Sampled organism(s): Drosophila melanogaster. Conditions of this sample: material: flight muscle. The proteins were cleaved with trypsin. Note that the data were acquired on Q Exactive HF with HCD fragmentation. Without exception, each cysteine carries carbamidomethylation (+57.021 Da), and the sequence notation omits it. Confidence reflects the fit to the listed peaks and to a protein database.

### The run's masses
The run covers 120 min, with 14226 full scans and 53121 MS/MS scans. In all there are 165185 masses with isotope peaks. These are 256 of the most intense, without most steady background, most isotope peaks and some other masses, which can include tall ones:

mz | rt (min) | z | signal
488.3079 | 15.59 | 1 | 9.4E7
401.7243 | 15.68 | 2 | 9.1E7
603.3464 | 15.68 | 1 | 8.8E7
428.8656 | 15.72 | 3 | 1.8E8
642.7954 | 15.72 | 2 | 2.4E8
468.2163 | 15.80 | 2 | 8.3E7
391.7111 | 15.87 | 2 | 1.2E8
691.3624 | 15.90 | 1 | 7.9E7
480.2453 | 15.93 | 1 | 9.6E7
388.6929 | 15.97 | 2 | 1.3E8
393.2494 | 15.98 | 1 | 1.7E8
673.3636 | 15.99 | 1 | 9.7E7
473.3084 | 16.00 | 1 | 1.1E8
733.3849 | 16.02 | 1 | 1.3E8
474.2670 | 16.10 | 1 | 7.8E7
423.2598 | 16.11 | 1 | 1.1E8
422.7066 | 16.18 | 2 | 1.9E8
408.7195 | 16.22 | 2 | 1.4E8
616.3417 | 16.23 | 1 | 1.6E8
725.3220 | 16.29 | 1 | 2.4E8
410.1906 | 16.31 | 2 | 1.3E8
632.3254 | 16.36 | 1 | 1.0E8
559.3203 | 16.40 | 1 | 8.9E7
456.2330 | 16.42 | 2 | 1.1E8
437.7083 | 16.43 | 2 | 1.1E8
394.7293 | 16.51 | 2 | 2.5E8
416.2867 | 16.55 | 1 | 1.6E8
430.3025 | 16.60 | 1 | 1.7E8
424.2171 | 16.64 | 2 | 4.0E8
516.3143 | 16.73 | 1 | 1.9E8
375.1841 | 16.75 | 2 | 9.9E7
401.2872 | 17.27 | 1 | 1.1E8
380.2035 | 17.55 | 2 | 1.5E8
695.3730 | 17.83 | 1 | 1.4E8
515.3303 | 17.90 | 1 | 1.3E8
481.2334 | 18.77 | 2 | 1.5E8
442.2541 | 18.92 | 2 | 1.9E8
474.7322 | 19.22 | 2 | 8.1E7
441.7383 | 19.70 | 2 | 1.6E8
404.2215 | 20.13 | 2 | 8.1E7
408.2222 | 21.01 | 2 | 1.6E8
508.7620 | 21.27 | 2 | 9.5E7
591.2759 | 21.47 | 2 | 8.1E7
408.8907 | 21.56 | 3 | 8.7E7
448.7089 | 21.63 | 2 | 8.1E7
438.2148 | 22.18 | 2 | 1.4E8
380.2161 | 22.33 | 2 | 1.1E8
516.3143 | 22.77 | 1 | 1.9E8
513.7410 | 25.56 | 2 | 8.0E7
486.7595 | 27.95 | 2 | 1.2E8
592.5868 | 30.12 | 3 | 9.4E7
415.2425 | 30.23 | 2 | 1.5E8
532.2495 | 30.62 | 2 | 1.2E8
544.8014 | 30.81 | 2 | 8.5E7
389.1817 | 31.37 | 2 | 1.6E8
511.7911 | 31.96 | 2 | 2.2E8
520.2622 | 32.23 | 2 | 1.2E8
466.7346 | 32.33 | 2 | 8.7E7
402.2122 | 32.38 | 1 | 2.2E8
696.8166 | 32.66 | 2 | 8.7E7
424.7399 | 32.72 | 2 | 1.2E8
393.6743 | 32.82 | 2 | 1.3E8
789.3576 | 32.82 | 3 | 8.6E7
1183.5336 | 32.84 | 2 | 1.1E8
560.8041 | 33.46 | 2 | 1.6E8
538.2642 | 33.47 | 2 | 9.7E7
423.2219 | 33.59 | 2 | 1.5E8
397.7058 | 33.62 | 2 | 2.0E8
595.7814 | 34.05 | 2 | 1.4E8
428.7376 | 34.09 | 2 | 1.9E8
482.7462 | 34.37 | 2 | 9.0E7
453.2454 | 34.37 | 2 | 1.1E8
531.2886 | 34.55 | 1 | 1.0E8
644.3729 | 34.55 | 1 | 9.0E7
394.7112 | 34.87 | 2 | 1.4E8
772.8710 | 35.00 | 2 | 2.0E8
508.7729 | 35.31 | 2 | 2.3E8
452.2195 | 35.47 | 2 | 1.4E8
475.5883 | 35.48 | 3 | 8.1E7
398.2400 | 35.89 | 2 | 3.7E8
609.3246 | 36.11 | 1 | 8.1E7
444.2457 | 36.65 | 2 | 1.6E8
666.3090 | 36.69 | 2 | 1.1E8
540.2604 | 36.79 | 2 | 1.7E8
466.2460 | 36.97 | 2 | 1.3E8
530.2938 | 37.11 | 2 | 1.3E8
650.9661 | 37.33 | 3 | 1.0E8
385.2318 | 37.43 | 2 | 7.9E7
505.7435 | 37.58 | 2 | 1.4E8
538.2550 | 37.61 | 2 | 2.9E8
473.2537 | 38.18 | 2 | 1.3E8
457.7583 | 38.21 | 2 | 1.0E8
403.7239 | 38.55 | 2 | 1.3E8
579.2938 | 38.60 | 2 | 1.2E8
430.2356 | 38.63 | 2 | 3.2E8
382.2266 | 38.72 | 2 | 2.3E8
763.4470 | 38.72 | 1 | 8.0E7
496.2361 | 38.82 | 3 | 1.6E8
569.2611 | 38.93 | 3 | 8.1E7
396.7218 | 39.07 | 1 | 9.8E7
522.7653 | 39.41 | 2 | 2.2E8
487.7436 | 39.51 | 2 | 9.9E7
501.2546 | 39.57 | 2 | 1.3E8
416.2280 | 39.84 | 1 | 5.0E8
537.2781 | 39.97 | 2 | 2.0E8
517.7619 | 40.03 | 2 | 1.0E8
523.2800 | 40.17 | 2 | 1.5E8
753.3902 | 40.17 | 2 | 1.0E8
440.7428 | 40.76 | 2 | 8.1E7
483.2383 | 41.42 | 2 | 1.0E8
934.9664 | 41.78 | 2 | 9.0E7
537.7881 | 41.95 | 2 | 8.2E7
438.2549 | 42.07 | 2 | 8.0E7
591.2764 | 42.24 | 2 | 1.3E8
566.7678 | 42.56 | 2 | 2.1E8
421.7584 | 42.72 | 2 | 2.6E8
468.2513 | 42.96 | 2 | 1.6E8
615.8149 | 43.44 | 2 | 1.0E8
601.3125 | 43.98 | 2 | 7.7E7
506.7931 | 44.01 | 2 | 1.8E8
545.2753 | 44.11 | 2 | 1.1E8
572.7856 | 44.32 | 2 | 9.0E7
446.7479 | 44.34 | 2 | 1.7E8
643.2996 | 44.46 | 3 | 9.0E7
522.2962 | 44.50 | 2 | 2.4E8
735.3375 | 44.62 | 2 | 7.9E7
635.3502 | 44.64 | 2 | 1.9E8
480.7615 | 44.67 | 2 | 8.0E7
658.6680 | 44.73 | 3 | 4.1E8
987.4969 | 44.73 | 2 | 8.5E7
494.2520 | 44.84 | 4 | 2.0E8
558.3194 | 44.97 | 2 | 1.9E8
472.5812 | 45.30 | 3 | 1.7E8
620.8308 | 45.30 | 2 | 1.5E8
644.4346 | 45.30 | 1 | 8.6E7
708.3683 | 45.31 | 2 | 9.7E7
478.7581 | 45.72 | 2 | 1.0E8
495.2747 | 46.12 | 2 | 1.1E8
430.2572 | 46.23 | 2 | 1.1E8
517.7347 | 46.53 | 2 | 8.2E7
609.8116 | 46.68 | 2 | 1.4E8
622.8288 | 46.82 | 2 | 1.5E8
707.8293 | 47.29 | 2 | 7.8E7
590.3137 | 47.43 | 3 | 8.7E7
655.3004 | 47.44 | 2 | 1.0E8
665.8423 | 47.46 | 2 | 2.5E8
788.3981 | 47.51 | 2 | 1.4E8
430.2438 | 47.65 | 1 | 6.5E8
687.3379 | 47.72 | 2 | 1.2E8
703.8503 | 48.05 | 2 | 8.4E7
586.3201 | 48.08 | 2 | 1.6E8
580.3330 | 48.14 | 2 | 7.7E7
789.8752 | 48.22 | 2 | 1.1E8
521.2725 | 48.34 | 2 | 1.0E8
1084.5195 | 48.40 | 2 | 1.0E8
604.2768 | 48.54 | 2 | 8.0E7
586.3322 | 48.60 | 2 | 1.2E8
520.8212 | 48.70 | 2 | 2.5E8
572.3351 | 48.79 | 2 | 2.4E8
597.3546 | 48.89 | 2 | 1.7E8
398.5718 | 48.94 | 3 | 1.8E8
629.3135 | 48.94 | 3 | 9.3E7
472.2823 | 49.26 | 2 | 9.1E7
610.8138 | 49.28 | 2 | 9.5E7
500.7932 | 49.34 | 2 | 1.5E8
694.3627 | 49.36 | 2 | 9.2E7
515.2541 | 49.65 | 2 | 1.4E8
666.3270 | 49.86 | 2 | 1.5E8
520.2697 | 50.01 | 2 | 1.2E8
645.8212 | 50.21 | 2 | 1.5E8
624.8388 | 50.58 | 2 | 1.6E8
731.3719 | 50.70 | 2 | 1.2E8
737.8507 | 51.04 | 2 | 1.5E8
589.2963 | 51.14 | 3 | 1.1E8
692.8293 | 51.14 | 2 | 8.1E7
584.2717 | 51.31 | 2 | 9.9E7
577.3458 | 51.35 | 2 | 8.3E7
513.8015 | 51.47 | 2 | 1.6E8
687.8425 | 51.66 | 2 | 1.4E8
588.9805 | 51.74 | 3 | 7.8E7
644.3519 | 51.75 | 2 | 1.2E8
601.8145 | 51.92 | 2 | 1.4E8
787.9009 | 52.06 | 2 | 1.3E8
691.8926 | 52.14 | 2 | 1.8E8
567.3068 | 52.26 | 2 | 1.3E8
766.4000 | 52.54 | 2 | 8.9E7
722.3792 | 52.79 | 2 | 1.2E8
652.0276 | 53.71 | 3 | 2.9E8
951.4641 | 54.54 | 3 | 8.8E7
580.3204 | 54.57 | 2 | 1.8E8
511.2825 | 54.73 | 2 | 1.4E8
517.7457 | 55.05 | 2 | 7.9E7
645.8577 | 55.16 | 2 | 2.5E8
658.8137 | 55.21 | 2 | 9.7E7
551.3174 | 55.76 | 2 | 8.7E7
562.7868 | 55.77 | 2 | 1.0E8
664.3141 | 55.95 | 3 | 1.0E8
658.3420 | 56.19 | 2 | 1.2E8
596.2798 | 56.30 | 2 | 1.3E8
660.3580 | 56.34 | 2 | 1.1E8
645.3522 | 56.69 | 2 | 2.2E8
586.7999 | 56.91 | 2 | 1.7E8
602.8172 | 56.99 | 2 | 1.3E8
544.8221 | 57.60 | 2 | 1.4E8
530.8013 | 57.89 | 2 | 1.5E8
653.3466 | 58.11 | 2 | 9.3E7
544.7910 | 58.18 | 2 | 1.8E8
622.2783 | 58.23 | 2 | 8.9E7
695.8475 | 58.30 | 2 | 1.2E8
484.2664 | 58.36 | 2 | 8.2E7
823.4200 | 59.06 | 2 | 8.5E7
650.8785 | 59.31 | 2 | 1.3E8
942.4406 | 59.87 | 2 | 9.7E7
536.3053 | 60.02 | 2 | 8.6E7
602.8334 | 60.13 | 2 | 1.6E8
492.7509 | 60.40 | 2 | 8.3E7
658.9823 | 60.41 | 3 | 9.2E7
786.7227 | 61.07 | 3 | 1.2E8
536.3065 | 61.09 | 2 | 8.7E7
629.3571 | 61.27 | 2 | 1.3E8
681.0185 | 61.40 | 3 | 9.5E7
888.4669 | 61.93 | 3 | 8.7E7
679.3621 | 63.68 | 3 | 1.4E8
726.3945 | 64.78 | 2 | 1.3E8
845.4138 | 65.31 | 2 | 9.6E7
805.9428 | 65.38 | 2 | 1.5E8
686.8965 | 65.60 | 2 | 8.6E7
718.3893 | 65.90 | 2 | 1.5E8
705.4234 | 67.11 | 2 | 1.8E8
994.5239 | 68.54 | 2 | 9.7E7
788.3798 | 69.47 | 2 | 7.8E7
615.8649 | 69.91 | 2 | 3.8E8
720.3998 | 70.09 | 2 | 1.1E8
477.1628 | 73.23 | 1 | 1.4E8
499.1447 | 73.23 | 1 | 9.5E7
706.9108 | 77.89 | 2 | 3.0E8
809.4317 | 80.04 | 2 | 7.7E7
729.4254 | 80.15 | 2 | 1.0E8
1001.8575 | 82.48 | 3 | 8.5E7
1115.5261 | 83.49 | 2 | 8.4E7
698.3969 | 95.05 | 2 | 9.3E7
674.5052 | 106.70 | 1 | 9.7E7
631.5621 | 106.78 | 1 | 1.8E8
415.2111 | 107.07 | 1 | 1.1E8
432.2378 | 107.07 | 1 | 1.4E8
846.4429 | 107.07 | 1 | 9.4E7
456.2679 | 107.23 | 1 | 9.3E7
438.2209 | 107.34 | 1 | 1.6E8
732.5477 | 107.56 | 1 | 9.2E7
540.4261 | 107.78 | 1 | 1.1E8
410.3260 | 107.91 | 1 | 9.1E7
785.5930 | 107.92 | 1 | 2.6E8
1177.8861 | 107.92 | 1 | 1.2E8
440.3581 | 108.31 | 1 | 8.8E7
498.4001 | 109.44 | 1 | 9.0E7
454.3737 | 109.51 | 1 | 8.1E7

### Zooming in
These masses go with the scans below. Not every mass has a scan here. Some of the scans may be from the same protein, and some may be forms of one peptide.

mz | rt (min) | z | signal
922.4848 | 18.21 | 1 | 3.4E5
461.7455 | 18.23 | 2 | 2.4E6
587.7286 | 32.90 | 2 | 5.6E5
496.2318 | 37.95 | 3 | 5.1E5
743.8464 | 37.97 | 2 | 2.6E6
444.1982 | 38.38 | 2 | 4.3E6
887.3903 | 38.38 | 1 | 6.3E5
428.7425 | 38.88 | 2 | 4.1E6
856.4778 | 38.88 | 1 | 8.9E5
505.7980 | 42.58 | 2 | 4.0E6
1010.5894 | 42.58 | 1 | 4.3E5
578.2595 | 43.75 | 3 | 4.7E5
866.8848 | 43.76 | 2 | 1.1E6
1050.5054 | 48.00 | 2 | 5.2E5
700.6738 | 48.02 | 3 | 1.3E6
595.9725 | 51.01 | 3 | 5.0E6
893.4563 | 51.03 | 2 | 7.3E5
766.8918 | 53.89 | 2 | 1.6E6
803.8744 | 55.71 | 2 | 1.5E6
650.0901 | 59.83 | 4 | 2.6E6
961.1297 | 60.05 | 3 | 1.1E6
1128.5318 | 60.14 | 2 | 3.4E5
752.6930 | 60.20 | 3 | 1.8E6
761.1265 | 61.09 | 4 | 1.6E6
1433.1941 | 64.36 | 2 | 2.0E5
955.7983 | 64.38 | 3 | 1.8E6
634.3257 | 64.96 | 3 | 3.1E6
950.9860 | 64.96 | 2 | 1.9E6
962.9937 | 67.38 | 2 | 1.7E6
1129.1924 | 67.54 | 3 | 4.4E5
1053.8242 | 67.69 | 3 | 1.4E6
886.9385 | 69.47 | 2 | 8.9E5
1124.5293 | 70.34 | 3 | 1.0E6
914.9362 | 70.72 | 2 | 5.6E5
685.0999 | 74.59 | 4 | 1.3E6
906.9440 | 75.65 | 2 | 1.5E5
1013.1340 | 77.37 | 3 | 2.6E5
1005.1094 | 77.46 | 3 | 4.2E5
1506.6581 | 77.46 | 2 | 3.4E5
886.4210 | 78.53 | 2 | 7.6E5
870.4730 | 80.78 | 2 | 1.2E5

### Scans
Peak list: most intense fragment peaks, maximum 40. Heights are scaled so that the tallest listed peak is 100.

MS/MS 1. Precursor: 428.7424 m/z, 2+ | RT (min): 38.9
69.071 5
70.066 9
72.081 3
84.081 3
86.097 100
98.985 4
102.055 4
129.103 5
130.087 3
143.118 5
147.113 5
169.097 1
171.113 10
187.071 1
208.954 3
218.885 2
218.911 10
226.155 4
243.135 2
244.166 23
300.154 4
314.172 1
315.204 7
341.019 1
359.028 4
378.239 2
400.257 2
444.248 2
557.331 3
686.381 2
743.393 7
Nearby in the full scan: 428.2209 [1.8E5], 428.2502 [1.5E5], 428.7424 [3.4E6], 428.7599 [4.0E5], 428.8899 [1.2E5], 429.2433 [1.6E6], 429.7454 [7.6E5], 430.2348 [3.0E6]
ID: IGELEAPK
Conf.: 0.99
Assigned peaks: 147.11 y1, 244.17 y2, 315.20 y3, 444.25 y4, 557.33 y5, 686.38 y6, 743.39 y7, 171.11 b2, 300.15 b3, 129.10 y1-H2O, 130.09 y1-NH3, 226.16 y2-H2O, 143.12 a2, 169.10 AP internal, 187.07 GE internal, 243.14 EL internal, 314.17 LEA internal, 70.07 P immonium, 84.08 K-NH3 immonium, 86.10 L/I immonium, 102.06 E immonium

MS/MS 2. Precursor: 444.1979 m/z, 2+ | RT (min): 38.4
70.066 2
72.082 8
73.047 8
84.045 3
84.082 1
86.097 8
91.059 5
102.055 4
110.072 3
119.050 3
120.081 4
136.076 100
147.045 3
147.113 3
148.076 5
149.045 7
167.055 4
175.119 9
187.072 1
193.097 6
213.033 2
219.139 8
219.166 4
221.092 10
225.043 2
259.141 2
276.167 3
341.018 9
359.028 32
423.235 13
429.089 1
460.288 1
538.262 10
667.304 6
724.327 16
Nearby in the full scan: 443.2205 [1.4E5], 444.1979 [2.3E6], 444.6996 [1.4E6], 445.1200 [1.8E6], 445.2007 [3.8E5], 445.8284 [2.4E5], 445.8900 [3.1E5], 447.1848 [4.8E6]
ID: YGEDFTR
Conf.: 0.99
Assigned peaks: 175.12 y1, 276.17 y2, 423.24 y3, 538.26 y4, 667.30 y5, 724.33 y6, 221.09 b2, 259.14 y2-NH3, 193.10 a2, 187.07 GE internal, 84.05 E-H2O immonium, 102.06 E immonium, 120.08 F immonium, 136.08 Y immonium

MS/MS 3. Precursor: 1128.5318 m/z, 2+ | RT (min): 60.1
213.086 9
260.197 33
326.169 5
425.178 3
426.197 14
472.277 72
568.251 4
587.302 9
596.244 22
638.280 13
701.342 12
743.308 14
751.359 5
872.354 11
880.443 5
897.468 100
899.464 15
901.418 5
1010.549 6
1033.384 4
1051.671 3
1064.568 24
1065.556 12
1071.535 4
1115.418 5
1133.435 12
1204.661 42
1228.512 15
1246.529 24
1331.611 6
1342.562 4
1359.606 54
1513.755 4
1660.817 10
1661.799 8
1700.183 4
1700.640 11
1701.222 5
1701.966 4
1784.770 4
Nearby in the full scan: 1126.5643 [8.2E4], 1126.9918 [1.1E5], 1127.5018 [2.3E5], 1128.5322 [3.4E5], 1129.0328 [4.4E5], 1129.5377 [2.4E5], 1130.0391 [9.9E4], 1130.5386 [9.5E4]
ID: DGQSAHFECTLIPVNDPDLK
Conf.: 0.99
Assigned peaks: 260.20 y2, 472.28 y4, 587.30 y5, 701.34 y6, 897.47 y8, 1010.55 y9, 1513.76 y13, 1660.82 y14, 596.24 b6, 743.31 b7, 872.35 b8, 1133.44 b10, 1246.53 b11, 1359.61 b12, 1784.77 b16, 880.44 y8-NH3, 1115.42 b10-H2O, 1228.51 b11-H2O, 1342.56 b12-NH3, 1331.61 a12, 213.09 DP internal, 326.17 PDL internal, 426.20 PVND internal, 638.28 PVNDPD internal

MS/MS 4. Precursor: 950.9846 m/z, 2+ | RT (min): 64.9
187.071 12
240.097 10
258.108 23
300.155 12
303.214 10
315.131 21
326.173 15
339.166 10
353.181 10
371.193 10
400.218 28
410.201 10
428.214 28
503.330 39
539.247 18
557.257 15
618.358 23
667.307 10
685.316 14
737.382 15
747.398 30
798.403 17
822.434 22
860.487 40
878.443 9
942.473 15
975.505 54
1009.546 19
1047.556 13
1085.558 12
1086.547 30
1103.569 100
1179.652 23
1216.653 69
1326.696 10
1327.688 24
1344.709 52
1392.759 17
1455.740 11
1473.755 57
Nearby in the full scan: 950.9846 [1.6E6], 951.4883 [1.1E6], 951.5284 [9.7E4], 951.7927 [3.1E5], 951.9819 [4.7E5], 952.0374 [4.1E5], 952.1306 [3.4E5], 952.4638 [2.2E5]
ID: GAEGLEQIQDLEDSLRK
Conf.: 0.99
Assigned peaks: 303.21 y2, 503.33 y4, 618.36 y5, 747.40 y6, 860.49 y7, 975.51 y8, 1103.57 y9, 1216.65 y10, 1344.71 y11, 1473.76 y12, 737.38 y12++, 822.43 y14++, 258.11 b3, 315.13 b4, 428.21 b5, 557.26 b6, 685.32 b7, 798.40 b8, 1085.56 y9-H2O, 1086.55 y9-NH3, 1326.70 y11-H2O, 1327.69 y11-NH3, 1455.74 y12-H2O, 878.44 y15-NH3++, 240.10 b3-H2O, 410.20 b5-H2O, 539.25 b6-H2O, 667.31 b7-H2O, 400.22 a5, 942.47 parent-NH3++, 187.07 EG internal, 300.16 EGL internal, 353.18 LEQ-H2O internal, 371.19 LEQ internal

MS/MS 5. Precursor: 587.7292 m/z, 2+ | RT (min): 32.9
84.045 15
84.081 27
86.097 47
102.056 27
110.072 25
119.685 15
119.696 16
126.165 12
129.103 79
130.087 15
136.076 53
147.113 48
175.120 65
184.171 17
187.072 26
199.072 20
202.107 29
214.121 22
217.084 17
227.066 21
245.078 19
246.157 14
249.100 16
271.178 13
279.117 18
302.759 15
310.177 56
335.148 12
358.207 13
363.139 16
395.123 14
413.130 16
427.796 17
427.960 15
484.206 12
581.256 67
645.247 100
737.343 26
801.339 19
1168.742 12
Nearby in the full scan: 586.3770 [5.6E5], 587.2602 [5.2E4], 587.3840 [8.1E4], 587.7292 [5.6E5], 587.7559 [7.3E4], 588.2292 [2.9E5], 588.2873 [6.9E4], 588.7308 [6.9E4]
ID: EDEGVYM(ox)CR
Conf.: 0.99
Assigned peaks: 175.12 y1, 335.15 y2, 645.25 y4, 801.34 y6, 245.08 b2, 737.34 y6-CH4SO, 227.07 b2-H2O, 413.13 b4-H2O, 102.06 a1, 217.08 a2, 84.05 E-H2O immonium, 136.08 Y immonium

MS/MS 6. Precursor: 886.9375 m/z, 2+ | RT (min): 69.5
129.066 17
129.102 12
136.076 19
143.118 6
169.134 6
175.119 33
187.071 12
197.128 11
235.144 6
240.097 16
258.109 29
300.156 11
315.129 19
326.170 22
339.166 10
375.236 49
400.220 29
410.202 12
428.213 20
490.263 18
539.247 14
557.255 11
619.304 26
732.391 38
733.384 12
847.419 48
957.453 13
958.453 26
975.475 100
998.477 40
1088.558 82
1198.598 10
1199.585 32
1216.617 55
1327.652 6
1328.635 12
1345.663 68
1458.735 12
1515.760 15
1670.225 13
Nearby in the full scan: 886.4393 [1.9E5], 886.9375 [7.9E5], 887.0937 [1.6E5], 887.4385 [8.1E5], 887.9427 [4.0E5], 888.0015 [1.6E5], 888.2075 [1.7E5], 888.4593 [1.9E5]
Against scan 4, the neutral mass is about 128.09 Da lighter. Recurring here: that scan's b3, b4, b5 and b6. Moved by the same mass: that scan's y2 to 175.12 (y1 here), y4 to 375.24 (y3 here), y5 to 490.26 (y4 here), y6 to 619.30 (y5 here), y7 to 732.39 (y6 here).
ID: GAEGLEQIQDLEDSLR
Conf.: 0.99
Assigned peaks: 175.12 y1, 375.24 y3, 490.26 y4, 619.30 y5, 732.39 y6, 847.42 y7, 975.48 y8, 1088.56 y9, 1216.62 y10, 1345.66 y11, 1458.74 y12, 1515.76 y13, 129.07 b2, 258.11 b3, 315.13 b4, 428.21 b5, 557.26 b6, 957.45 y8-H2O, 958.45 y8-NH3, 1198.60 y10-H2O, 1199.59 y10-NH3, 1327.65 y11-H2O, 1328.64 y11-NH3, 240.10 b3-H2O, 410.20 b5-H2O, 539.25 b6-H2O, 400.22 a5, 187.07 EG internal, 300.16 EGL internal

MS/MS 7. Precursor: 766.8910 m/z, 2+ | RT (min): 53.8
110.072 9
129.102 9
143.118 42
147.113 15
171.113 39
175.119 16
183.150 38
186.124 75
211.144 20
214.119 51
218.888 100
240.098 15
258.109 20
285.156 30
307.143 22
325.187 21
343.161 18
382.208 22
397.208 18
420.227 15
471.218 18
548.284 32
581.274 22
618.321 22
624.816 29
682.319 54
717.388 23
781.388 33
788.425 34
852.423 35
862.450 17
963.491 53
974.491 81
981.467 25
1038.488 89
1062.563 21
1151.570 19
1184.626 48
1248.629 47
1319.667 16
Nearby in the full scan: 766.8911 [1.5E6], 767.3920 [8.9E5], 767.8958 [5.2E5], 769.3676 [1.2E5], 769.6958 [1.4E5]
ID: AVNPLGEAVTTASM(ox)R
Conf.: 0.99
Assigned peaks: 175.12 y1, 581.27 y5, 682.32 y6, 781.39 y7, 852.42 y8, 981.47 y9, 1038.49 y10, 1151.57 y11, 1248.63 y12, 624.82 y12++, 171.11 b2, 285.16 b3, 382.21 b4, 618.32 y6-CH4SO, 717.39 y7-CH4SO, 788.43 y8-CH4SO, 974.49 y10-CH4SO, 1184.63 y12-CH4SO, 143.12 a2, 240.10 GEA-H2O internal, 258.11 GEA internal, 325.19 NPL internal, 397.21 PLGE internal

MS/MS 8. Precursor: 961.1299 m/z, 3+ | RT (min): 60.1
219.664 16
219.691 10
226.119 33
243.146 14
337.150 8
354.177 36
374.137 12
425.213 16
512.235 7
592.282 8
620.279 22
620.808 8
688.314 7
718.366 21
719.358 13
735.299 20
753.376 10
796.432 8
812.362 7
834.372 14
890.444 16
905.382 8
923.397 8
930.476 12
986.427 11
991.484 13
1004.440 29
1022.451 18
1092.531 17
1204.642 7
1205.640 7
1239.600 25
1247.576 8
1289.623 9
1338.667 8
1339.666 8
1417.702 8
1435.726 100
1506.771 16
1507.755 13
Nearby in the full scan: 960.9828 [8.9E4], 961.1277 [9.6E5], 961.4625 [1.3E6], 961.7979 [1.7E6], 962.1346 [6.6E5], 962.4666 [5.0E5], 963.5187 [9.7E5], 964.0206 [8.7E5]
ID: VPEM(ox)FVDSTPQQAPVFTTHLQSYDK
Conf.: 0.98
Assigned peaks: 512.24 y4, 753.38 y6, 890.44 y7, 991.48 y8, 1092.53 y9, 1239.60 y10, 1338.67 y11, 1435.73 y12, 718.37 y12++, 1506.77 y13, 930.48 y16++, 620.28 b5, 834.37 b7, 1022.45 b9, 1247.58 b11, 1417.70 y12-H2O, 1004.44 b9-H2O, 592.28 a5, 226.12 PQ internal, 354.18 PQQ internal, 374.14 PEM(ox) internal, 425.21 PQQA internal, 735.30 PEM(ox)FVD internal, 1339.67 y11 13C

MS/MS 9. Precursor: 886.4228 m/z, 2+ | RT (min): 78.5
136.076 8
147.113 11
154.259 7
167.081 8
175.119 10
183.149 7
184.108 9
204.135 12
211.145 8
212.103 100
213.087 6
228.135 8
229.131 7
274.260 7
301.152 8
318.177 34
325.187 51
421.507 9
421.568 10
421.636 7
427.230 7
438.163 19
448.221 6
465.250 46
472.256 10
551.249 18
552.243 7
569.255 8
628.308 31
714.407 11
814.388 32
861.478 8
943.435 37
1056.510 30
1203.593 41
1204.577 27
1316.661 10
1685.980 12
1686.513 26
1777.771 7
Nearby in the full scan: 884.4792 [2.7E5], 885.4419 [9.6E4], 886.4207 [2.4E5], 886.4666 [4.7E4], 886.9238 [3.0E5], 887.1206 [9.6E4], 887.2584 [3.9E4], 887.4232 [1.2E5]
ID: EDPNLFIEWYFNGK
Conf.: 0.99
Assigned peaks: 147.11 y1, 204.14 y2, 318.18 y3, 465.25 y4, 628.31 y5, 814.39 y6, 943.44 y7, 1056.51 y8, 1203.59 y9, 1316.66 y10, 569.26 b5, 301.15 y3-NH3, 448.22 y4-NH3, 438.16 b4-H2O, 551.25 b5-H2O, 184.11 PN-CO internal, 212.10 PN internal, 213.09 DP internal, 228.14 NL internal, 325.19 PNL internal, 472.26 PNLF internal, 136.08 Y immonium

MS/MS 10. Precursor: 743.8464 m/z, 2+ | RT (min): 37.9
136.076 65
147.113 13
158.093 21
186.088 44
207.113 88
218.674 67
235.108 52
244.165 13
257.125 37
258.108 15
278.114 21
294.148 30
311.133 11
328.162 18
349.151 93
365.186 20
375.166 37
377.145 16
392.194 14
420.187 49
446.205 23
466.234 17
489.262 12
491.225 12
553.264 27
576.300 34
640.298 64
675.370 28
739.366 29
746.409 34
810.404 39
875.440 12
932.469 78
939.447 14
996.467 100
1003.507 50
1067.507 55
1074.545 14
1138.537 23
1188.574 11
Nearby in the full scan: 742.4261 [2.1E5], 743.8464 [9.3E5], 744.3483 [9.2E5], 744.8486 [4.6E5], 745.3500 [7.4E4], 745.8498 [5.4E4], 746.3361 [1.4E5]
ID: AYNAAGEAVSSTAM(ox)K
Conf.: 0.99
Assigned peaks: 147.11 y1, 294.15 y2, 365.19 y3, 466.23 y4, 553.26 y5, 640.30 y6, 739.37 y7, 810.40 y8, 939.45 y9, 996.47 y10, 1067.51 y11, 1138.54 y12, 235.11 b2, 349.15 b3, 420.19 b4, 491.23 b5, 576.30 y6-CH4SO, 675.37 y7-CH4SO, 746.41 y8-CH4SO, 932.47 y10-CH4SO, 1003.51 y11-CH4SO, 1074.55 y12-CH4SO, 207.11 a2, 392.19 a4, 158.09 NA-CO internal, 186.09 NA internal, 257.13 NAA internal, 258.11 AGE internal, 278.11 YN internal, 136.08 Y immonium

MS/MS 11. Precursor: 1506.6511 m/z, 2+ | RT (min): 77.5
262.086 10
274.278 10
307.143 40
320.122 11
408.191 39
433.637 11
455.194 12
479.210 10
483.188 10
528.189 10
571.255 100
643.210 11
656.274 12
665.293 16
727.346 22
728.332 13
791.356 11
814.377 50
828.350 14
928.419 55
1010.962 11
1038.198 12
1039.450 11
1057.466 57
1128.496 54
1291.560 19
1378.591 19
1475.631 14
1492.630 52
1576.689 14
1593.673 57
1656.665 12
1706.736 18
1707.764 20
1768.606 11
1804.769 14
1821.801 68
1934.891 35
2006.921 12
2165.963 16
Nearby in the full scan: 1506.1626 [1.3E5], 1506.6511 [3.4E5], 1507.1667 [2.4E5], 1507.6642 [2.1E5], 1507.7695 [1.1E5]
ID: SIYDFGYCALDLTNSYAENSGVYTCK with an M+1 precursor
Conf.: 0.90
Assigned peaks: 307.14 y2, 408.19 y3, 571.26 y4, 727.35 y6, 814.38 y7, 928.42 y8, 1057.47 y9, 1128.50 y10, 1291.56 y11, 1378.59 y12, 1492.63 y13, 1593.67 y14, 1821.80 y16, 1934.89 y17, 2165.96 y19, 479.21 b4, 1039.45 y9-H2O, 1475.63 y13-NH3, 1804.77 y16-NH3, 665.29 b6-H2O, 828.35 b7-H2O, 262.09 TC internal, 320.12 DFG internal, 483.19 YDFG internal, 528.19 FGYC internal

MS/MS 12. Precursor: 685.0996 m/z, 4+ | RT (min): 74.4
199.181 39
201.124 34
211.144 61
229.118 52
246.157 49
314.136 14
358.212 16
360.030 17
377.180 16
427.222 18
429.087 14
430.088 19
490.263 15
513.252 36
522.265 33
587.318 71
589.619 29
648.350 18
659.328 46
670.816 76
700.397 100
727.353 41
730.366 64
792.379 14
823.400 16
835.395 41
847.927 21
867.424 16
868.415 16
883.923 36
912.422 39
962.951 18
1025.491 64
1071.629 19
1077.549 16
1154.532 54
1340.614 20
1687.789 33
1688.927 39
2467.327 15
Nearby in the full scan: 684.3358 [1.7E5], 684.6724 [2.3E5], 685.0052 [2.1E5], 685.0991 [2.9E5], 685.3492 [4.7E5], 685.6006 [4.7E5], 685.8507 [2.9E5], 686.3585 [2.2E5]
ID: PIFTQLLTGPSELWEGTHAHFEAR
Conf.: 0.99
Assigned peaks: 246.16 y2, 522.27 y4, 659.33 y5, 730.37 y6, 867.42 y7, 1025.49 y9, 513.25 y9++, 1154.53 y10, 1340.61 y11, 670.82 y11++, 727.35 y12++, 835.40 y14++, 883.92 y15++, 589.62 y15+++, 912.42 y16++, 962.95 y17++, 211.14 b2, 358.21 b3, 587.32 b5, 700.40 b6, 314.14 PSE internal, 377.18 FTQ internal, 427.22 PSEL internal, 490.26 IFTQ internal

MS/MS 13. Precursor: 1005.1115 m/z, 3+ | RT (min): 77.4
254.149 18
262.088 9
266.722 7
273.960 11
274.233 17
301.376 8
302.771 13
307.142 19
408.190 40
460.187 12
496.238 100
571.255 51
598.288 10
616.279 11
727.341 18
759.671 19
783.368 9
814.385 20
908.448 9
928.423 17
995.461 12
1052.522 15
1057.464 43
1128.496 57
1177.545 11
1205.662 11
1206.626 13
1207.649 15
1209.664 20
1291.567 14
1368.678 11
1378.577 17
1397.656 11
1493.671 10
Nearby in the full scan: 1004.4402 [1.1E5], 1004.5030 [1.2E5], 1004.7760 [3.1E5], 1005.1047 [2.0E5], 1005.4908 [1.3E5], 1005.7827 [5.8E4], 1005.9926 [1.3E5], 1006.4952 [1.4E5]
ID: SIYDFGYCALDLTNSYAENSGVYTCK with an M+2 precursor
Conf.: 0.90
Assigned peaks: 307.14 y2, 408.19 y3, 571.26 y4, 727.34 y6, 814.39 y7, 928.42 y8, 1057.46 y9, 1128.50 y10, 1291.57 y11, 1378.58 y12, 460.19 CALD internal

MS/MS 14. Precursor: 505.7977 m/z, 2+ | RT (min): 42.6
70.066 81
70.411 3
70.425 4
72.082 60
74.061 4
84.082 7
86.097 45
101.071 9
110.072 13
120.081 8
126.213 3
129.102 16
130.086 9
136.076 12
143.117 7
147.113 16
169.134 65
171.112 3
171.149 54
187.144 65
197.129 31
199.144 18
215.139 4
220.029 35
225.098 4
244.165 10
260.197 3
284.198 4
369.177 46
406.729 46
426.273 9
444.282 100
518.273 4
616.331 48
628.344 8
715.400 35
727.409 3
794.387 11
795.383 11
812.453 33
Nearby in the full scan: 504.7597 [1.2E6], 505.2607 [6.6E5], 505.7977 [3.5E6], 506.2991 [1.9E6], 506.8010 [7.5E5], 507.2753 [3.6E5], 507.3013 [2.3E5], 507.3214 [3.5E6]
ID: VVPVGDPSLK
Conf.: 0.99
Assigned peaks: 147.11 y1, 260.20 y2, 444.28 y4, 616.33 y6, 715.40 y7, 812.45 y8, 406.73 y8++, 199.14 b2, 129.10 y1-H2O, 130.09 y1-NH3, 426.27 y4-H2O, 171.15 a2, 169.13 VP-CO internal, 197.13 VP internal, 369.18 PVGD internal, 70.07 P immonium, 72.08 V immonium, 84.08 K-NH3 immonium, 86.10 L/I immonium

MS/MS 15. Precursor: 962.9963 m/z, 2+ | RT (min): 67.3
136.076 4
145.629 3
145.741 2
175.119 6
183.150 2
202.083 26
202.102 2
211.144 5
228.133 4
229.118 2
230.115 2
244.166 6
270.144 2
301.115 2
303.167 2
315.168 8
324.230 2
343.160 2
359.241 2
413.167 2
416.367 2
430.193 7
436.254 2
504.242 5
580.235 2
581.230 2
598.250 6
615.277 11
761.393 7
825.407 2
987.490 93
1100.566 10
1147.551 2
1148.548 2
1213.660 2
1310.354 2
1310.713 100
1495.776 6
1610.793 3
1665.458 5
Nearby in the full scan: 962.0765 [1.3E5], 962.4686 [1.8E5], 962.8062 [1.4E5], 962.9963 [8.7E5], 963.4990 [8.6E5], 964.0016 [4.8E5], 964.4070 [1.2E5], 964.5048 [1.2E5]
ID: SNIDGQPLIPESWEAIR
Conf.: 0.99
Assigned peaks: 175.12 y1, 359.24 y3, 761.39 y6, 987.49 y8, 1100.57 y9, 1213.66 y10, 1310.71 y11, 1495.78 y13, 202.08 b2, 315.17 b3, 430.19 b4, 615.28 b6, 825.41 b8, 413.17 b4-NH3, 598.25 b6-NH3, 1147.55 b11-NH3, 183.15 PL-CO internal, 211.14 PL internal, 228.13 NI internal, 229.12 ID internal, 301.12 DGQ internal, 324.23 PLI internal, 343.16 NID internal, 1148.55 b11-NH3 13C

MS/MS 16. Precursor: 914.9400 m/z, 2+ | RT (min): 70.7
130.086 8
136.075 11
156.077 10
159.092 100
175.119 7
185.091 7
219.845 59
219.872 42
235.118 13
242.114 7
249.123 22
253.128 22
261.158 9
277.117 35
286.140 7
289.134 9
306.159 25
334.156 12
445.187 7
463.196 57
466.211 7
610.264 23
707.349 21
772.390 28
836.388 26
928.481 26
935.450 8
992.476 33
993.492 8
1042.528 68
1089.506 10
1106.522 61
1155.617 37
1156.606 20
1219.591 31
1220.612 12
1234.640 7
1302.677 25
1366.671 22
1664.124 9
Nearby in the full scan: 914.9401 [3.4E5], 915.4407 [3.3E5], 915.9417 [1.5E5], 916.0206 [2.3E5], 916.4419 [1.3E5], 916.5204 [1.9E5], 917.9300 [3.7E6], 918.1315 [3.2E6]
ID: FEWFINGVELQM(ox)GSR
Conf.: 0.99
Assigned peaks: 175.12 y1, 466.21 y4, 707.35 y6, 836.39 y7, 935.45 y8, 992.48 y9, 1106.52 y10, 1219.59 y11, 1366.67 y12, 277.12 b2, 463.20 b3, 610.26 b4, 993.49 b8, 772.39 y7-CH4SO, 928.48 y9-CH4SO, 1042.53 y10-CH4SO, 1089.51 y10-NH3, 1302.68 y12-CH4SO, 445.19 b3-H2O, 249.12 a2, 261.16 FI internal, 286.14 GVE internal, 306.16 WF-CO internal, 334.16 WF internal, 159.09 W immonium

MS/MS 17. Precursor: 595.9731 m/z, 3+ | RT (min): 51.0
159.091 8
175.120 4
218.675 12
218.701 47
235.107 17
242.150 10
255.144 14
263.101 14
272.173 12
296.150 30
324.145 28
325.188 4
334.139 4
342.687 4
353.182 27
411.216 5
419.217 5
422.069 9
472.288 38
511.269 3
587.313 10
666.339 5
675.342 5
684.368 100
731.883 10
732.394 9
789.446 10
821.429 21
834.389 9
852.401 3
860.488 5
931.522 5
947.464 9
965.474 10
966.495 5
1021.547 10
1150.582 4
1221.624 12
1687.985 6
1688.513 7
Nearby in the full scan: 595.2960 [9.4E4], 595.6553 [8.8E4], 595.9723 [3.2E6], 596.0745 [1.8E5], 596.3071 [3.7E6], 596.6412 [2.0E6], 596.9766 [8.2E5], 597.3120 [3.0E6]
ID: HWLQAESLHPDSLPR
Conf.: 0.99
Assigned peaks: 175.12 y1, 272.17 y2, 472.29 y4, 587.31 y5, 684.37 y6, 342.69 y6++, 821.43 y7, 411.22 y7++, 1021.55 y9, 511.27 y9++, 1150.58 y10, 1221.62 y11, 675.34 y12++, 731.88 y13++, 324.15 b2, 852.40 b7, 965.47 b8, 255.14 y2-NH3, 666.34 y12-H2O++, 419.22 b3-H2O, 834.39 b7-H2O, 947.46 b8-H2O, 296.15 a2, 242.15 LQ internal, 159.09 W immonium

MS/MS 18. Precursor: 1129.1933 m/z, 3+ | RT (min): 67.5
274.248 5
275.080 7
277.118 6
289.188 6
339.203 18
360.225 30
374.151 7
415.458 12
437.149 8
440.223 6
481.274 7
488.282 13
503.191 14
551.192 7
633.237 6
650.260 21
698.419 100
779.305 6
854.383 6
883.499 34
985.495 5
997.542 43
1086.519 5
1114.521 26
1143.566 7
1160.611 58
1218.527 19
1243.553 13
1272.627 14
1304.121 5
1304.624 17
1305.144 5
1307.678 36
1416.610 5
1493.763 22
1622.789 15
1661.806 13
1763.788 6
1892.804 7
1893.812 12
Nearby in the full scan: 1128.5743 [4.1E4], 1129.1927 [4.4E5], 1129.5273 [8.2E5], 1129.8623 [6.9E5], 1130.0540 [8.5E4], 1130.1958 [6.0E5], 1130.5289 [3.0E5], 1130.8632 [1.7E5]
ID: FECNVEPARDPTM(ox)SIEWFYNGQPLQAAAK
Conf.: 0.99
Assigned peaks: 289.19 y3, 360.23 y4, 488.28 y5, 698.42 y7, 883.50 y9, 997.54 y10, 1160.61 y11, 1307.68 y12, 1493.76 y13, 1622.79 y14, 985.50 y17++, 1304.12 y23++, 277.12 b2, 437.15 b3, 551.19 b4, 650.26 b5, 779.31 b6, 1218.53 b10, 1416.61 b12, 1763.79 b15, 1892.80 b16, 1143.57 y11-NH3, 633.24 b5-NH3, 275.08 CN internal, 339.20 QPL internal, 374.15 CNV internal, 440.22 PARD internal, 481.27 PLQAA internal, 503.19 ECNV internal, 1893.81 b16 13C

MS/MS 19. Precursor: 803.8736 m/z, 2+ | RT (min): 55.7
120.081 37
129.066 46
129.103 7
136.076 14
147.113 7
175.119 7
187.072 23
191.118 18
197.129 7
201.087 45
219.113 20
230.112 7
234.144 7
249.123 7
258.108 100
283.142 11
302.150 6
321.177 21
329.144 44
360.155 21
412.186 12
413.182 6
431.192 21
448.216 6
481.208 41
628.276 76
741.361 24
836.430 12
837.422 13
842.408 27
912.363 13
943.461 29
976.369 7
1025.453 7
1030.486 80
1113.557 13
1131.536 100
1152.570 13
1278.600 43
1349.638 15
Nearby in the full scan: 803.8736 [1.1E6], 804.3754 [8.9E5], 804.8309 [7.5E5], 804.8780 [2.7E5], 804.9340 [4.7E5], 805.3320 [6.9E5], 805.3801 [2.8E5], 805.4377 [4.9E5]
ID: AGEAFTSTTIFCSSK
Conf.: 0.99
Assigned peaks: 147.11 y1, 234.14 y2, 321.18 y3, 481.21 y4, 628.28 y5, 741.36 y6, 842.41 y7, 943.46 y8, 1030.49 y9, 1131.54 y10, 1278.60 y11, 1349.64 y12, 129.07 b2, 258.11 b3, 329.14 b4, 129.10 y1-H2O, 230.11 a3, 187.07 GE internal, 191.12 AF-CO internal, 201.09 EA internal, 219.11 AF internal, 249.12 FT internal, 120.08 F immonium

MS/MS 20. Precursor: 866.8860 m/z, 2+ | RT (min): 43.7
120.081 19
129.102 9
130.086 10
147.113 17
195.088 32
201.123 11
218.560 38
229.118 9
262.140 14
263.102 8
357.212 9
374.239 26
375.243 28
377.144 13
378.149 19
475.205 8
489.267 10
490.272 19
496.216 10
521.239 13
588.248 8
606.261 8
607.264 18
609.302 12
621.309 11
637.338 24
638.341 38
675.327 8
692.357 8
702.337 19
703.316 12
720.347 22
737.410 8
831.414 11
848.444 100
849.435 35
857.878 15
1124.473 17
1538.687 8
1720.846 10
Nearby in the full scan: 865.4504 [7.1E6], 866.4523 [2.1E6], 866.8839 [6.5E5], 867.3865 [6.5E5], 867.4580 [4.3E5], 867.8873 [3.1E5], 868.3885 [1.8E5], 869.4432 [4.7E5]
ID: HGTAEISCNLECVDK
Conf.: 0.90
Assigned peaks: 147.11 y1, 262.14 y2, 521.24 y4, 1124.47 y9, 1538.69 y13, 195.09 b2, 496.22 b5, 609.30 b6, 129.10 y1-H2O, 130.09 y1-NH3, 857.88 parent-H2O++

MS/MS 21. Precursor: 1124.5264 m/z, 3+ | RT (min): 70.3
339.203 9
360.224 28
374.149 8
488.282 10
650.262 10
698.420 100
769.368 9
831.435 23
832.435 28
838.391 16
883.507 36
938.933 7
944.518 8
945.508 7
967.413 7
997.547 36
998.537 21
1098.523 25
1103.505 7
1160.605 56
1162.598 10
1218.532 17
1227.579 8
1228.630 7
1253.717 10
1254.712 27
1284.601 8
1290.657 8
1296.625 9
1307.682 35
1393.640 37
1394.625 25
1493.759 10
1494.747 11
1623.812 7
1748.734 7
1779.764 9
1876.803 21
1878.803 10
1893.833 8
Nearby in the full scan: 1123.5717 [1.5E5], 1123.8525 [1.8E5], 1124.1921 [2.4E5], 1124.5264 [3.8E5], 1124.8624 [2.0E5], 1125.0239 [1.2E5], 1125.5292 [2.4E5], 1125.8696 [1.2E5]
ID: FECNVEPARDPTMSIEWFYNGQPLQAAAK with an M+2 precursor
Conf.: 0.90
Assigned peaks: 360.22 y4, 488.28 y5, 698.42 y7, 883.51 y9, 997.55 y10, 1160.61 y11, 1307.68 y12, 1493.76 y13, 650.26 b5, 1103.51 b9, 1218.53 b10, 1876.80 b16, 1290.66 y12-NH3, 339.20 QPL internal, 374.15 CNV internal

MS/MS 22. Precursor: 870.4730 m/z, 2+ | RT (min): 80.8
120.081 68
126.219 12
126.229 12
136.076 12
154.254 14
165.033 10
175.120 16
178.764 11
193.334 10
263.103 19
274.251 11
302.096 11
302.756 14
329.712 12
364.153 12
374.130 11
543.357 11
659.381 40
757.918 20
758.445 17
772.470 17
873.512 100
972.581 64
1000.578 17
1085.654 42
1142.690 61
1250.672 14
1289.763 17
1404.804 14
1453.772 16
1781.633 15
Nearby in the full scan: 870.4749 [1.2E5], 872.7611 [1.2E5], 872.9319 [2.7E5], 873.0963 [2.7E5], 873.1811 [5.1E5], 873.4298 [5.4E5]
ID: STFDFGLVTLSINGLR
Conf.: 0.99
Assigned peaks: 175.12 y1, 659.38 y6, 772.47 y7, 873.51 y8, 972.58 y9, 1085.65 y10, 1142.69 y11, 1289.76 y12, 1404.80 y13, 263.10 FD internal, 364.15 TFD internal, 120.08 F immonium

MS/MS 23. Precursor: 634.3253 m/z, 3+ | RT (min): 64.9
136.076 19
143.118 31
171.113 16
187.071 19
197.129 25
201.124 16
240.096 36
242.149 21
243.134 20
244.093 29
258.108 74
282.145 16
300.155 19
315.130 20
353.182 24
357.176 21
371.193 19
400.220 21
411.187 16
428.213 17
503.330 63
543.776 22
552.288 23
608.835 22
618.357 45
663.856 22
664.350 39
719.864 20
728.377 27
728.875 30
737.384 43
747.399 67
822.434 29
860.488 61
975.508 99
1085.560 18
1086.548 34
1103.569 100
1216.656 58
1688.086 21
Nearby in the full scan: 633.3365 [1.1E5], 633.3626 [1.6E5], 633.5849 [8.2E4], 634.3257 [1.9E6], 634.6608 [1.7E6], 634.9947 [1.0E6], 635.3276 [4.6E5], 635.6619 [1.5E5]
The same neutral mass as scan 4, in a different charge state and at about the same time. The peaks in common include that scan's y5, y6, y7, y8, y9, y10, y12++ and y14++.
ID: GAEGLEQIQDLEDSLRK
Conf.: 0.99
Assigned peaks: 503.33 y4, 618.36 y5, 747.40 y6, 860.49 y7, 975.51 y8, 1103.57 y9, 552.29 y9++, 1216.66 y10, 608.84 y10++, 737.38 y12++, 822.43 y14++, 258.11 b3, 315.13 b4, 428.21 b5, 1085.56 y9-H2O, 1086.55 y9-NH3, 543.78 y9-NH3++, 663.86 y11-H2O++, 664.35 y11-NH3++, 728.38 y12-H2O++, 240.10 b3-H2O, 400.22 a5, 143.12 GL-CO internal, 171.11 GL internal, 187.07 EG internal, 201.12 SL internal, 242.15 QI internal, 243.13 LE internal, 244.09 QD internal, 282.15 EGL-H2O internal, 300.16 EGL internal, 353.18 LEQ-H2O internal, 357.18 IQD internal, 371.19 LEQ internal, 728.88 y12-H2O++ 13C

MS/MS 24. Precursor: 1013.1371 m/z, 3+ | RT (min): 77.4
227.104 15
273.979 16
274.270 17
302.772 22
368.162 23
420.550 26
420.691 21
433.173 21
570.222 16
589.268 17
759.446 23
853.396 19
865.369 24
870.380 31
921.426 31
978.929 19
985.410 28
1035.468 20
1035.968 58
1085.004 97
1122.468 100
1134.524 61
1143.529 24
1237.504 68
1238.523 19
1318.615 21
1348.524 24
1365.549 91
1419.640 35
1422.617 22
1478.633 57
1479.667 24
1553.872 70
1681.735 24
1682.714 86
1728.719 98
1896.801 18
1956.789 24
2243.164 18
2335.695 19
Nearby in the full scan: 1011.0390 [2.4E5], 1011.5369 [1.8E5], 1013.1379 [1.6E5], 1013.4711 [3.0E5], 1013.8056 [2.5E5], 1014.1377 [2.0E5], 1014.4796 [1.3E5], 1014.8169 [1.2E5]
ID: TVSDFGYVVLDISYLQDHDSGEYVCR
Conf.: 0.90
Assigned peaks: 870.38 y7, 985.41 y8, 1122.47 y9, 1237.50 y10, 1365.55 y11, 1478.63 y12, 1728.72 y14, 921.43 y15++, 978.93 y16++, 1035.47 y17++, 1085.00 y18++, 1134.52 y19++, 1348.52 y11-NH3, 589.27 b6-H2O, 368.16 FGY internal

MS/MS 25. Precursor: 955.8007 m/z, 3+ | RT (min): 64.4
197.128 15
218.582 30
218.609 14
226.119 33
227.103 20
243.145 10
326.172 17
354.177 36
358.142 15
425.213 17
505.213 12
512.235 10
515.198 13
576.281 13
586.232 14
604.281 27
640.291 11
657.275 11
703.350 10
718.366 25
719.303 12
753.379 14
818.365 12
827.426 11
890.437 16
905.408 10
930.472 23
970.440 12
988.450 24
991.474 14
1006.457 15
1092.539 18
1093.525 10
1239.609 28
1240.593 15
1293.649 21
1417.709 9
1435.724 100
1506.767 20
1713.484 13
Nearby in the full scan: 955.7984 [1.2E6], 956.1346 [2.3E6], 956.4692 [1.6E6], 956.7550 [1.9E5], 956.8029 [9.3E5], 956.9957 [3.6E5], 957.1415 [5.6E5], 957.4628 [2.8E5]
Against scan 8, this peptide measures about 15.99 Da lighter. Recurring here: scan 8's y6, y7, y9, y10, y12, y12++, y13 and y16++. Shifted by that mass: that scan's b5 to 604.28, b9 to 1006.46.
ID: VPEMFVDSTPQQAPVFTTHLQSYDK
Conf.: 0.98
Assigned peaks: 512.24 y4, 640.29 y5, 753.38 y6, 890.44 y7, 1092.54 y9, 1239.61 y10, 1435.72 y12, 718.37 y12++, 1506.77 y13, 930.47 y16++, 197.13 b2, 326.17 b3, 604.28 b5, 703.35 b6, 905.41 b8, 1006.46 b9, 1417.71 y12-H2O, 988.45 b9-H2O, 226.12 PQ internal, 227.10 PE internal, 354.18 PQQ internal, 358.14 PEM internal, 425.21 PQQA internal, 505.21 PEMF internal

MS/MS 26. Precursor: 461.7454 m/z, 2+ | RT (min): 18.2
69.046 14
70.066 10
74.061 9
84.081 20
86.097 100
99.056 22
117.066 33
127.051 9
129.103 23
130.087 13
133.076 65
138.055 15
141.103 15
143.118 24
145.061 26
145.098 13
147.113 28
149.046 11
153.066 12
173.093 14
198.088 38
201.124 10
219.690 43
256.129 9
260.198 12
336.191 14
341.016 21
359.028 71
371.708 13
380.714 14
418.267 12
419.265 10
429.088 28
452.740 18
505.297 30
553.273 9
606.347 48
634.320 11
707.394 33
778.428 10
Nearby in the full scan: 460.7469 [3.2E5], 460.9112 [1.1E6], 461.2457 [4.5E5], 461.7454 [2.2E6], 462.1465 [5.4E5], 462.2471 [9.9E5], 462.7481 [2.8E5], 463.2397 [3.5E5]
ID: GSATTSGTLK
Conf.: 0.99
Assigned peaks: 147.11 y1, 260.20 y2, 418.27 y4, 505.30 y5, 606.35 y6, 707.39 y7, 778.43 y8, 145.06 b2, 129.10 y1-H2O, 130.09 y1-NH3, 380.71 y8-H2O++, 127.05 b2-H2O, 198.09 b3-H2O, 117.07 a2, 452.74 parent-H2O++, 145.10 AT-CO internal, 173.09 AT internal, 74.06 T immonium, 84.08 K-NH3 immonium, 86.10 L/I immonium

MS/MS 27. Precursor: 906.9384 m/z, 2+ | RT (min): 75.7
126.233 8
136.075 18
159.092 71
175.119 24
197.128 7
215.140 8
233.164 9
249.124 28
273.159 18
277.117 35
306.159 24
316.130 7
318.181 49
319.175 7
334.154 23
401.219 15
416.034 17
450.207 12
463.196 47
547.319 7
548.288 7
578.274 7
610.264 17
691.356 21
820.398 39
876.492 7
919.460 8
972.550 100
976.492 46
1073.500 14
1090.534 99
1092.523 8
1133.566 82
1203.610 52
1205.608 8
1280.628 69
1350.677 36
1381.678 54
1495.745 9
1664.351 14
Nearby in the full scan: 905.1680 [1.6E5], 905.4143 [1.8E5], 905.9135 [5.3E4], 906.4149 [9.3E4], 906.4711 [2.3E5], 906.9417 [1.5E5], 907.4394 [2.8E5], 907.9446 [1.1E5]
Compared with scan 16, the neutral mass is about 16.00 Da lighter. The peaks in common include scan 16's b2, b3, b4 and y1. Shifted by that mass: that scan's y4 to 450.21, y6 to 691.36, y7 to 820.40, y8 to 919.46, y9 to 976.49.
ID: FEWFINGVELQMGSR
Conf.: 0.99
Assigned peaks: 175.12 y1, 319.18 y3, 450.21 y4, 578.27 y5, 691.36 y6, 820.40 y7, 919.46 y8, 976.49 y9, 1090.53 y10, 1203.61 y11, 1350.68 y12, 277.12 b2, 463.20 b3, 610.26 b4, 1073.50 y10-NH3, 249.12 a2, 306.16 WF-CO internal, 316.13 EW internal, 334.15 WF internal, 159.09 W immonium

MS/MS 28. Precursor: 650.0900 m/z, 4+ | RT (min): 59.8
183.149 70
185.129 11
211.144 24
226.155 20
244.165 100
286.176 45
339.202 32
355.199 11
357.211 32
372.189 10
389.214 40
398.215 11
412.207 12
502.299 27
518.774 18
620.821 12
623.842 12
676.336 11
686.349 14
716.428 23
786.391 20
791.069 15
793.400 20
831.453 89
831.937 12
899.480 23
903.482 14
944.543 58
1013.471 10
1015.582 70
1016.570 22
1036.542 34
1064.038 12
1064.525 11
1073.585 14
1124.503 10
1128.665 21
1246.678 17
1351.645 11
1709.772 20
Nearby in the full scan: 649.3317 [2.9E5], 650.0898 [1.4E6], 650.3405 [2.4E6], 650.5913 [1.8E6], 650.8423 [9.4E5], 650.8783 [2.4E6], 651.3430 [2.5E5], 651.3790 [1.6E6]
ID: PLQAEFHLSEAQPIHLEANVEPK
Conf.: 0.90
Assigned peaks: 244.17 y2, 786.39 y7, 899.48 y8, 1036.54 y9, 518.77 y9++, 1246.68 y11, 623.84 y11++, 211.14 b2, 339.20 b3, 686.35 b6, 412.21 b7++, 676.34 b12++, 226.16 y2-H2O, 355.20 y3-H2O, 183.15 a2, 398.22 FHL internal

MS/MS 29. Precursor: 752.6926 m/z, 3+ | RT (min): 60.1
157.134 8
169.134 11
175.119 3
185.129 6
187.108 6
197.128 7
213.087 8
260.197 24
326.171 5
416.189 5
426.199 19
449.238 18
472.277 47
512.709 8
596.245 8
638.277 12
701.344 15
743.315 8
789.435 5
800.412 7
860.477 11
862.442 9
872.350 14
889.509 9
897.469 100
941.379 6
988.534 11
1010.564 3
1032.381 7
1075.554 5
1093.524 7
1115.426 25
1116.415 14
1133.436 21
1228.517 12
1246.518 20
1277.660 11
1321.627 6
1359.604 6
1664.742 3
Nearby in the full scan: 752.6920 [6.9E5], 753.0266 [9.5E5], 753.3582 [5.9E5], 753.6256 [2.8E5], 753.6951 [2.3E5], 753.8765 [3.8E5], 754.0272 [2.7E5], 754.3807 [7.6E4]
The same neutral mass as scan 3, at another charge and at about the same time. Shared peaks include scan 3's b10, b11, b12, y2, y4, y6, y8 and y9.
ID: DGQSAHFECTLIPVNDPDLK
Conf.: 0.99
Assigned peaks: 260.20 y2, 472.28 y4, 701.34 y6, 800.41 y7, 897.47 y8, 449.24 y8++, 1010.56 y9, 596.25 b6, 743.32 b7, 872.35 b8, 1032.38 b9, 1133.44 b10, 1246.52 b11, 1359.60 b12, 1115.43 b10-H2O, 1116.42 b10-NH3, 1228.52 b11-H2O, 169.13 PV-CO internal, 197.13 PV internal, 213.09 DP internal, 326.17 PDL internal, 426.20 PVND internal, 638.28 PVNDPD internal

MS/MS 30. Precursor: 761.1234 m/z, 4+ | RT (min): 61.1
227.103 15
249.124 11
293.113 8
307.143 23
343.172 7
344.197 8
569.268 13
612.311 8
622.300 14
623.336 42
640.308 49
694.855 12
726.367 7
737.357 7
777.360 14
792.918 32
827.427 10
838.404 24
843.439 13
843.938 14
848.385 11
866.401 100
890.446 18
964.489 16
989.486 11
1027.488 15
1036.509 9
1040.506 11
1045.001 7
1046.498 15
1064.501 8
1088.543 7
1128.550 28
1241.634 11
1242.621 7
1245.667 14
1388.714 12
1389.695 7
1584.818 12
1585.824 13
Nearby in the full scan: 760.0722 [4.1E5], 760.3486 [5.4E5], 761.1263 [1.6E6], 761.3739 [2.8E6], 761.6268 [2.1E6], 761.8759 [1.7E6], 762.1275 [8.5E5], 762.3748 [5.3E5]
ID: EGRPEAPEPTYETPVFITHLNNIECK
Conf.: 0.99
Assigned peaks: 307.14 y2, 777.36 y6, 890.45 y7, 1027.49 y8, 1128.55 y9, 1241.63 y10, 1388.71 y11, 694.86 y11++, 1584.82 y13, 792.92 y13++, 843.44 y14++, 989.49 y16++, 1088.54 y18++, 343.17 b3, 569.27 b5, 640.31 b6, 737.36 b7, 866.40 b8, 1064.50 b10, 612.31 y10-H2O++, 622.30 b6-H2O, 848.39 b8-H2O, 1046.50 b10-H2O, 838.40 a8, 1036.51 a10, 227.10 PE internal, 293.11 YE internal, 344.20 PVF internal, 843.94 y14++ 13C, 1585.82 y13 13C

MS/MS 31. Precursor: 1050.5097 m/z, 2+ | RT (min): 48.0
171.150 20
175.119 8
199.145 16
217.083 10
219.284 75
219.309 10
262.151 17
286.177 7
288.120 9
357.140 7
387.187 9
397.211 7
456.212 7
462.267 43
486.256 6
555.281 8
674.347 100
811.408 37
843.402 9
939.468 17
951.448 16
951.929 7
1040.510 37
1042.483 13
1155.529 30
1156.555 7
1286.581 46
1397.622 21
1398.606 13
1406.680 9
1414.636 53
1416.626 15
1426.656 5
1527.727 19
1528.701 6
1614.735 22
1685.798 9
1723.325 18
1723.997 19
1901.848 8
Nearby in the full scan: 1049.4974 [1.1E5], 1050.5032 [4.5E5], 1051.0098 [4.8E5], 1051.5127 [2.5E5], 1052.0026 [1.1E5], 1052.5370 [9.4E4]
ID: VVSEASIQMDTQHPDSISR
Conf.: 0.99
Assigned peaks: 175.12 y1, 262.15 y2, 462.27 y4, 674.35 y6, 811.41 y7, 939.47 y8, 1040.51 y9, 1155.53 y10, 1286.58 y11, 1414.64 y12, 1527.73 y13, 1614.74 y14, 1685.80 y15, 843.40 y15++, 1901.85 y17, 951.45 y17++, 199.15 b2, 286.18 b3, 486.26 b5, 1426.66 b13, 1397.62 y12-NH3, 397.21 b4-H2O, 555.28 b6-H2O, 1042.48 b10-H2O, 171.15 a2, 217.08 SE internal, 288.12 SEA internal, 387.19 VSEA internal

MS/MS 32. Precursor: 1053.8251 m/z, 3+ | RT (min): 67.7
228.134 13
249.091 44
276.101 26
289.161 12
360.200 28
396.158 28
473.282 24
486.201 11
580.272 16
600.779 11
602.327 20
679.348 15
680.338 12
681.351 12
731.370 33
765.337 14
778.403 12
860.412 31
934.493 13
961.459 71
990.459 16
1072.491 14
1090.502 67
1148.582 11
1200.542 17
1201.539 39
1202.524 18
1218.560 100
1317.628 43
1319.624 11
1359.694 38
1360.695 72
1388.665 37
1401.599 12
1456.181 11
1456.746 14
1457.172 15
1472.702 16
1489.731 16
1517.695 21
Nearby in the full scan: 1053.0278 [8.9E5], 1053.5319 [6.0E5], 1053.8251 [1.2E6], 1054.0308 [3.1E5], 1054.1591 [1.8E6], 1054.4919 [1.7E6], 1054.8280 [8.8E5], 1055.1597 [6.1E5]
ID: TM(ox)FLDTQHPQGEAGLEAVQETEEELANR
Conf.: 0.99
Assigned peaks: 289.16 y2, 360.20 y3, 473.28 y4, 602.33 y5, 731.37 y6, 860.41 y7, 961.46 y8, 1090.50 y9, 1218.56 y10, 1317.63 y11, 1388.67 y12, 1517.70 y13, 1456.18 y26++, 249.09 b2, 396.16 b3, 1401.60 b12, 765.34 b14++, 1072.49 y9-H2O, 1200.54 y10-H2O, 1201.54 y10-NH3, 600.78 y10-H2O++, 228.13 VQ internal
Further peaks fit a co-eluting peptide: GM(ox)ALNLEPDNVGVVVFGNDK, charge 2, m/z 1052.52; its peaks: 276.10 b3, 580.27 y5, 934.49 y9, 1359.69 y13

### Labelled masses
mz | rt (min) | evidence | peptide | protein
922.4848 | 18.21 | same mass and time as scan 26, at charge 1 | GSATTSGTLK | sls
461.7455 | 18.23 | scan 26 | GSATTSGTLK | sls
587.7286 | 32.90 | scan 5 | EDEGVYM(ox)CR | sls
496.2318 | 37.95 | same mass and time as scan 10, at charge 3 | AYNAAGEAVSSTAM(ox)K | sls
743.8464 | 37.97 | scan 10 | AYNAAGEAVSSTAM(ox)K | sls
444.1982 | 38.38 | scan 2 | YGEDFTR | sls
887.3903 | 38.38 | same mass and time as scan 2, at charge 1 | YGEDFTR | sls
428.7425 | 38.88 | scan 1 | IGELEAPK | sls
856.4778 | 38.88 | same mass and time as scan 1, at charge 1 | IGELEAPK | sls
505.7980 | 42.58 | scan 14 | VVPVGDPSLK | sls
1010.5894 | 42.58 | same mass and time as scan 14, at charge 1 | VVPVGDPSLK | sls
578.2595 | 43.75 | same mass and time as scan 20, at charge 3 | HGTAEISCNLECVDK | sls
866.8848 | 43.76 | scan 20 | HGTAEISCNLECVDK | sls
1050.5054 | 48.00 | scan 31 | VVSEASIQMDTQHPDSISR | sls
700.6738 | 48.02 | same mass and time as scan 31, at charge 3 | VVSEASIQMDTQHPDSISR | sls
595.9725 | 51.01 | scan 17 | HWLQAESLHPDSLPR | sls
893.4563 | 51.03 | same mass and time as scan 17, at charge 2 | HWLQAESLHPDSLPR | sls
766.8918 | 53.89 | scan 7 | AVNPLGEAVTTASM(ox)R | sls
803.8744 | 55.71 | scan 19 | AGEAFTSTTIFCSSK | sls
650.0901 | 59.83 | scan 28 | PLQAEFHLSEAQPIHLEANVEPK | sls
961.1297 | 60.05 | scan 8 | VPEM(ox)FVDSTPQQAPVFTTHLQSYDK | sls
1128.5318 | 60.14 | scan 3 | DGQSAHFECTLIPVNDPDLK | sls
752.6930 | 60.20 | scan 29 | DGQSAHFECTLIPVNDPDLK | sls
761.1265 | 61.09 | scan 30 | EGRPEAPEPTYETPVFITHLNNIECK | sls
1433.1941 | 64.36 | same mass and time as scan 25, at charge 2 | VPEMFVDSTPQQAPVFTTHLQSYDK | sls
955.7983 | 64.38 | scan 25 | VPEMFVDSTPQQAPVFTTHLQSYDK | sls
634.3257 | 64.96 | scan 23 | GAEGLEQIQDLEDSLRK | sls
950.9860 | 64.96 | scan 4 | GAEGLEQIQDLEDSLRK | sls
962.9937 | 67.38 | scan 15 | SNIDGQPLIPESWEAIR | sls
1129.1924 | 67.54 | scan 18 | FECNVEPARDPTM(ox)SIEWFYNGQPLQAAAK | sls
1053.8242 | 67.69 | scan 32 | TM(ox)FLDTQHPQGEAGLEAVQETEEELANR | sls
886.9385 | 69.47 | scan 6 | GAEGLEQIQDLEDSLR | sls
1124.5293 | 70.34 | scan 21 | FECNVEPARDPTMSIEWFYNGQPLQAAAK with an M+2 precursor | sls
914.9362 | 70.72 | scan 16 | FEWFINGVELQM(ox)GSR | sls
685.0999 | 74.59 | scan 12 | PIFTQLLTGPSELWEGTHAHFEAR | sls
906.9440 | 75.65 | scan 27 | FEWFINGVELQMGSR | sls
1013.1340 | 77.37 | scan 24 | TVSDFGYVVLDISYLQDHDSGEYVCR | sls
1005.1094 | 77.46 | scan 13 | SIYDFGYCALDLTNSYAENSGVYTCK with an M+2 precursor | sls
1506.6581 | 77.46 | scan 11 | SIYDFGYCALDLTNSYAENSGVYTCK with an M+1 precursor | sls
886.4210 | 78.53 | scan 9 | EDPNLFIEWYFNGK | sls
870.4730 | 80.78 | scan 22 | STFDFGLVTLSINGLR | sls

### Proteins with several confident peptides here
- Scans 1, 2, 3, 4, 5, 6, 7, 8, 9, 10, 11, 12, 13, 14, 15, 16, 17, 18, 19, 20, 21, 22, 23, 24, 25, 26, 27, 28, 29, 30, 31 and 32: 26 peptides of Titin (sls, Q9I7U4). These scans cover residues 2424-2466, 2488-2536, 2565-2579, 2584-2600, 2609-2633, 2673-2688, 2718-2766, 2773-2801, 2804-2829, 2835-2844, 2850-2877, 2897-2933, 2973-2987, 2999-3015, 3110-3124, 3144-3163, 3181-3206 and 3211-3217 of its 18141 residues.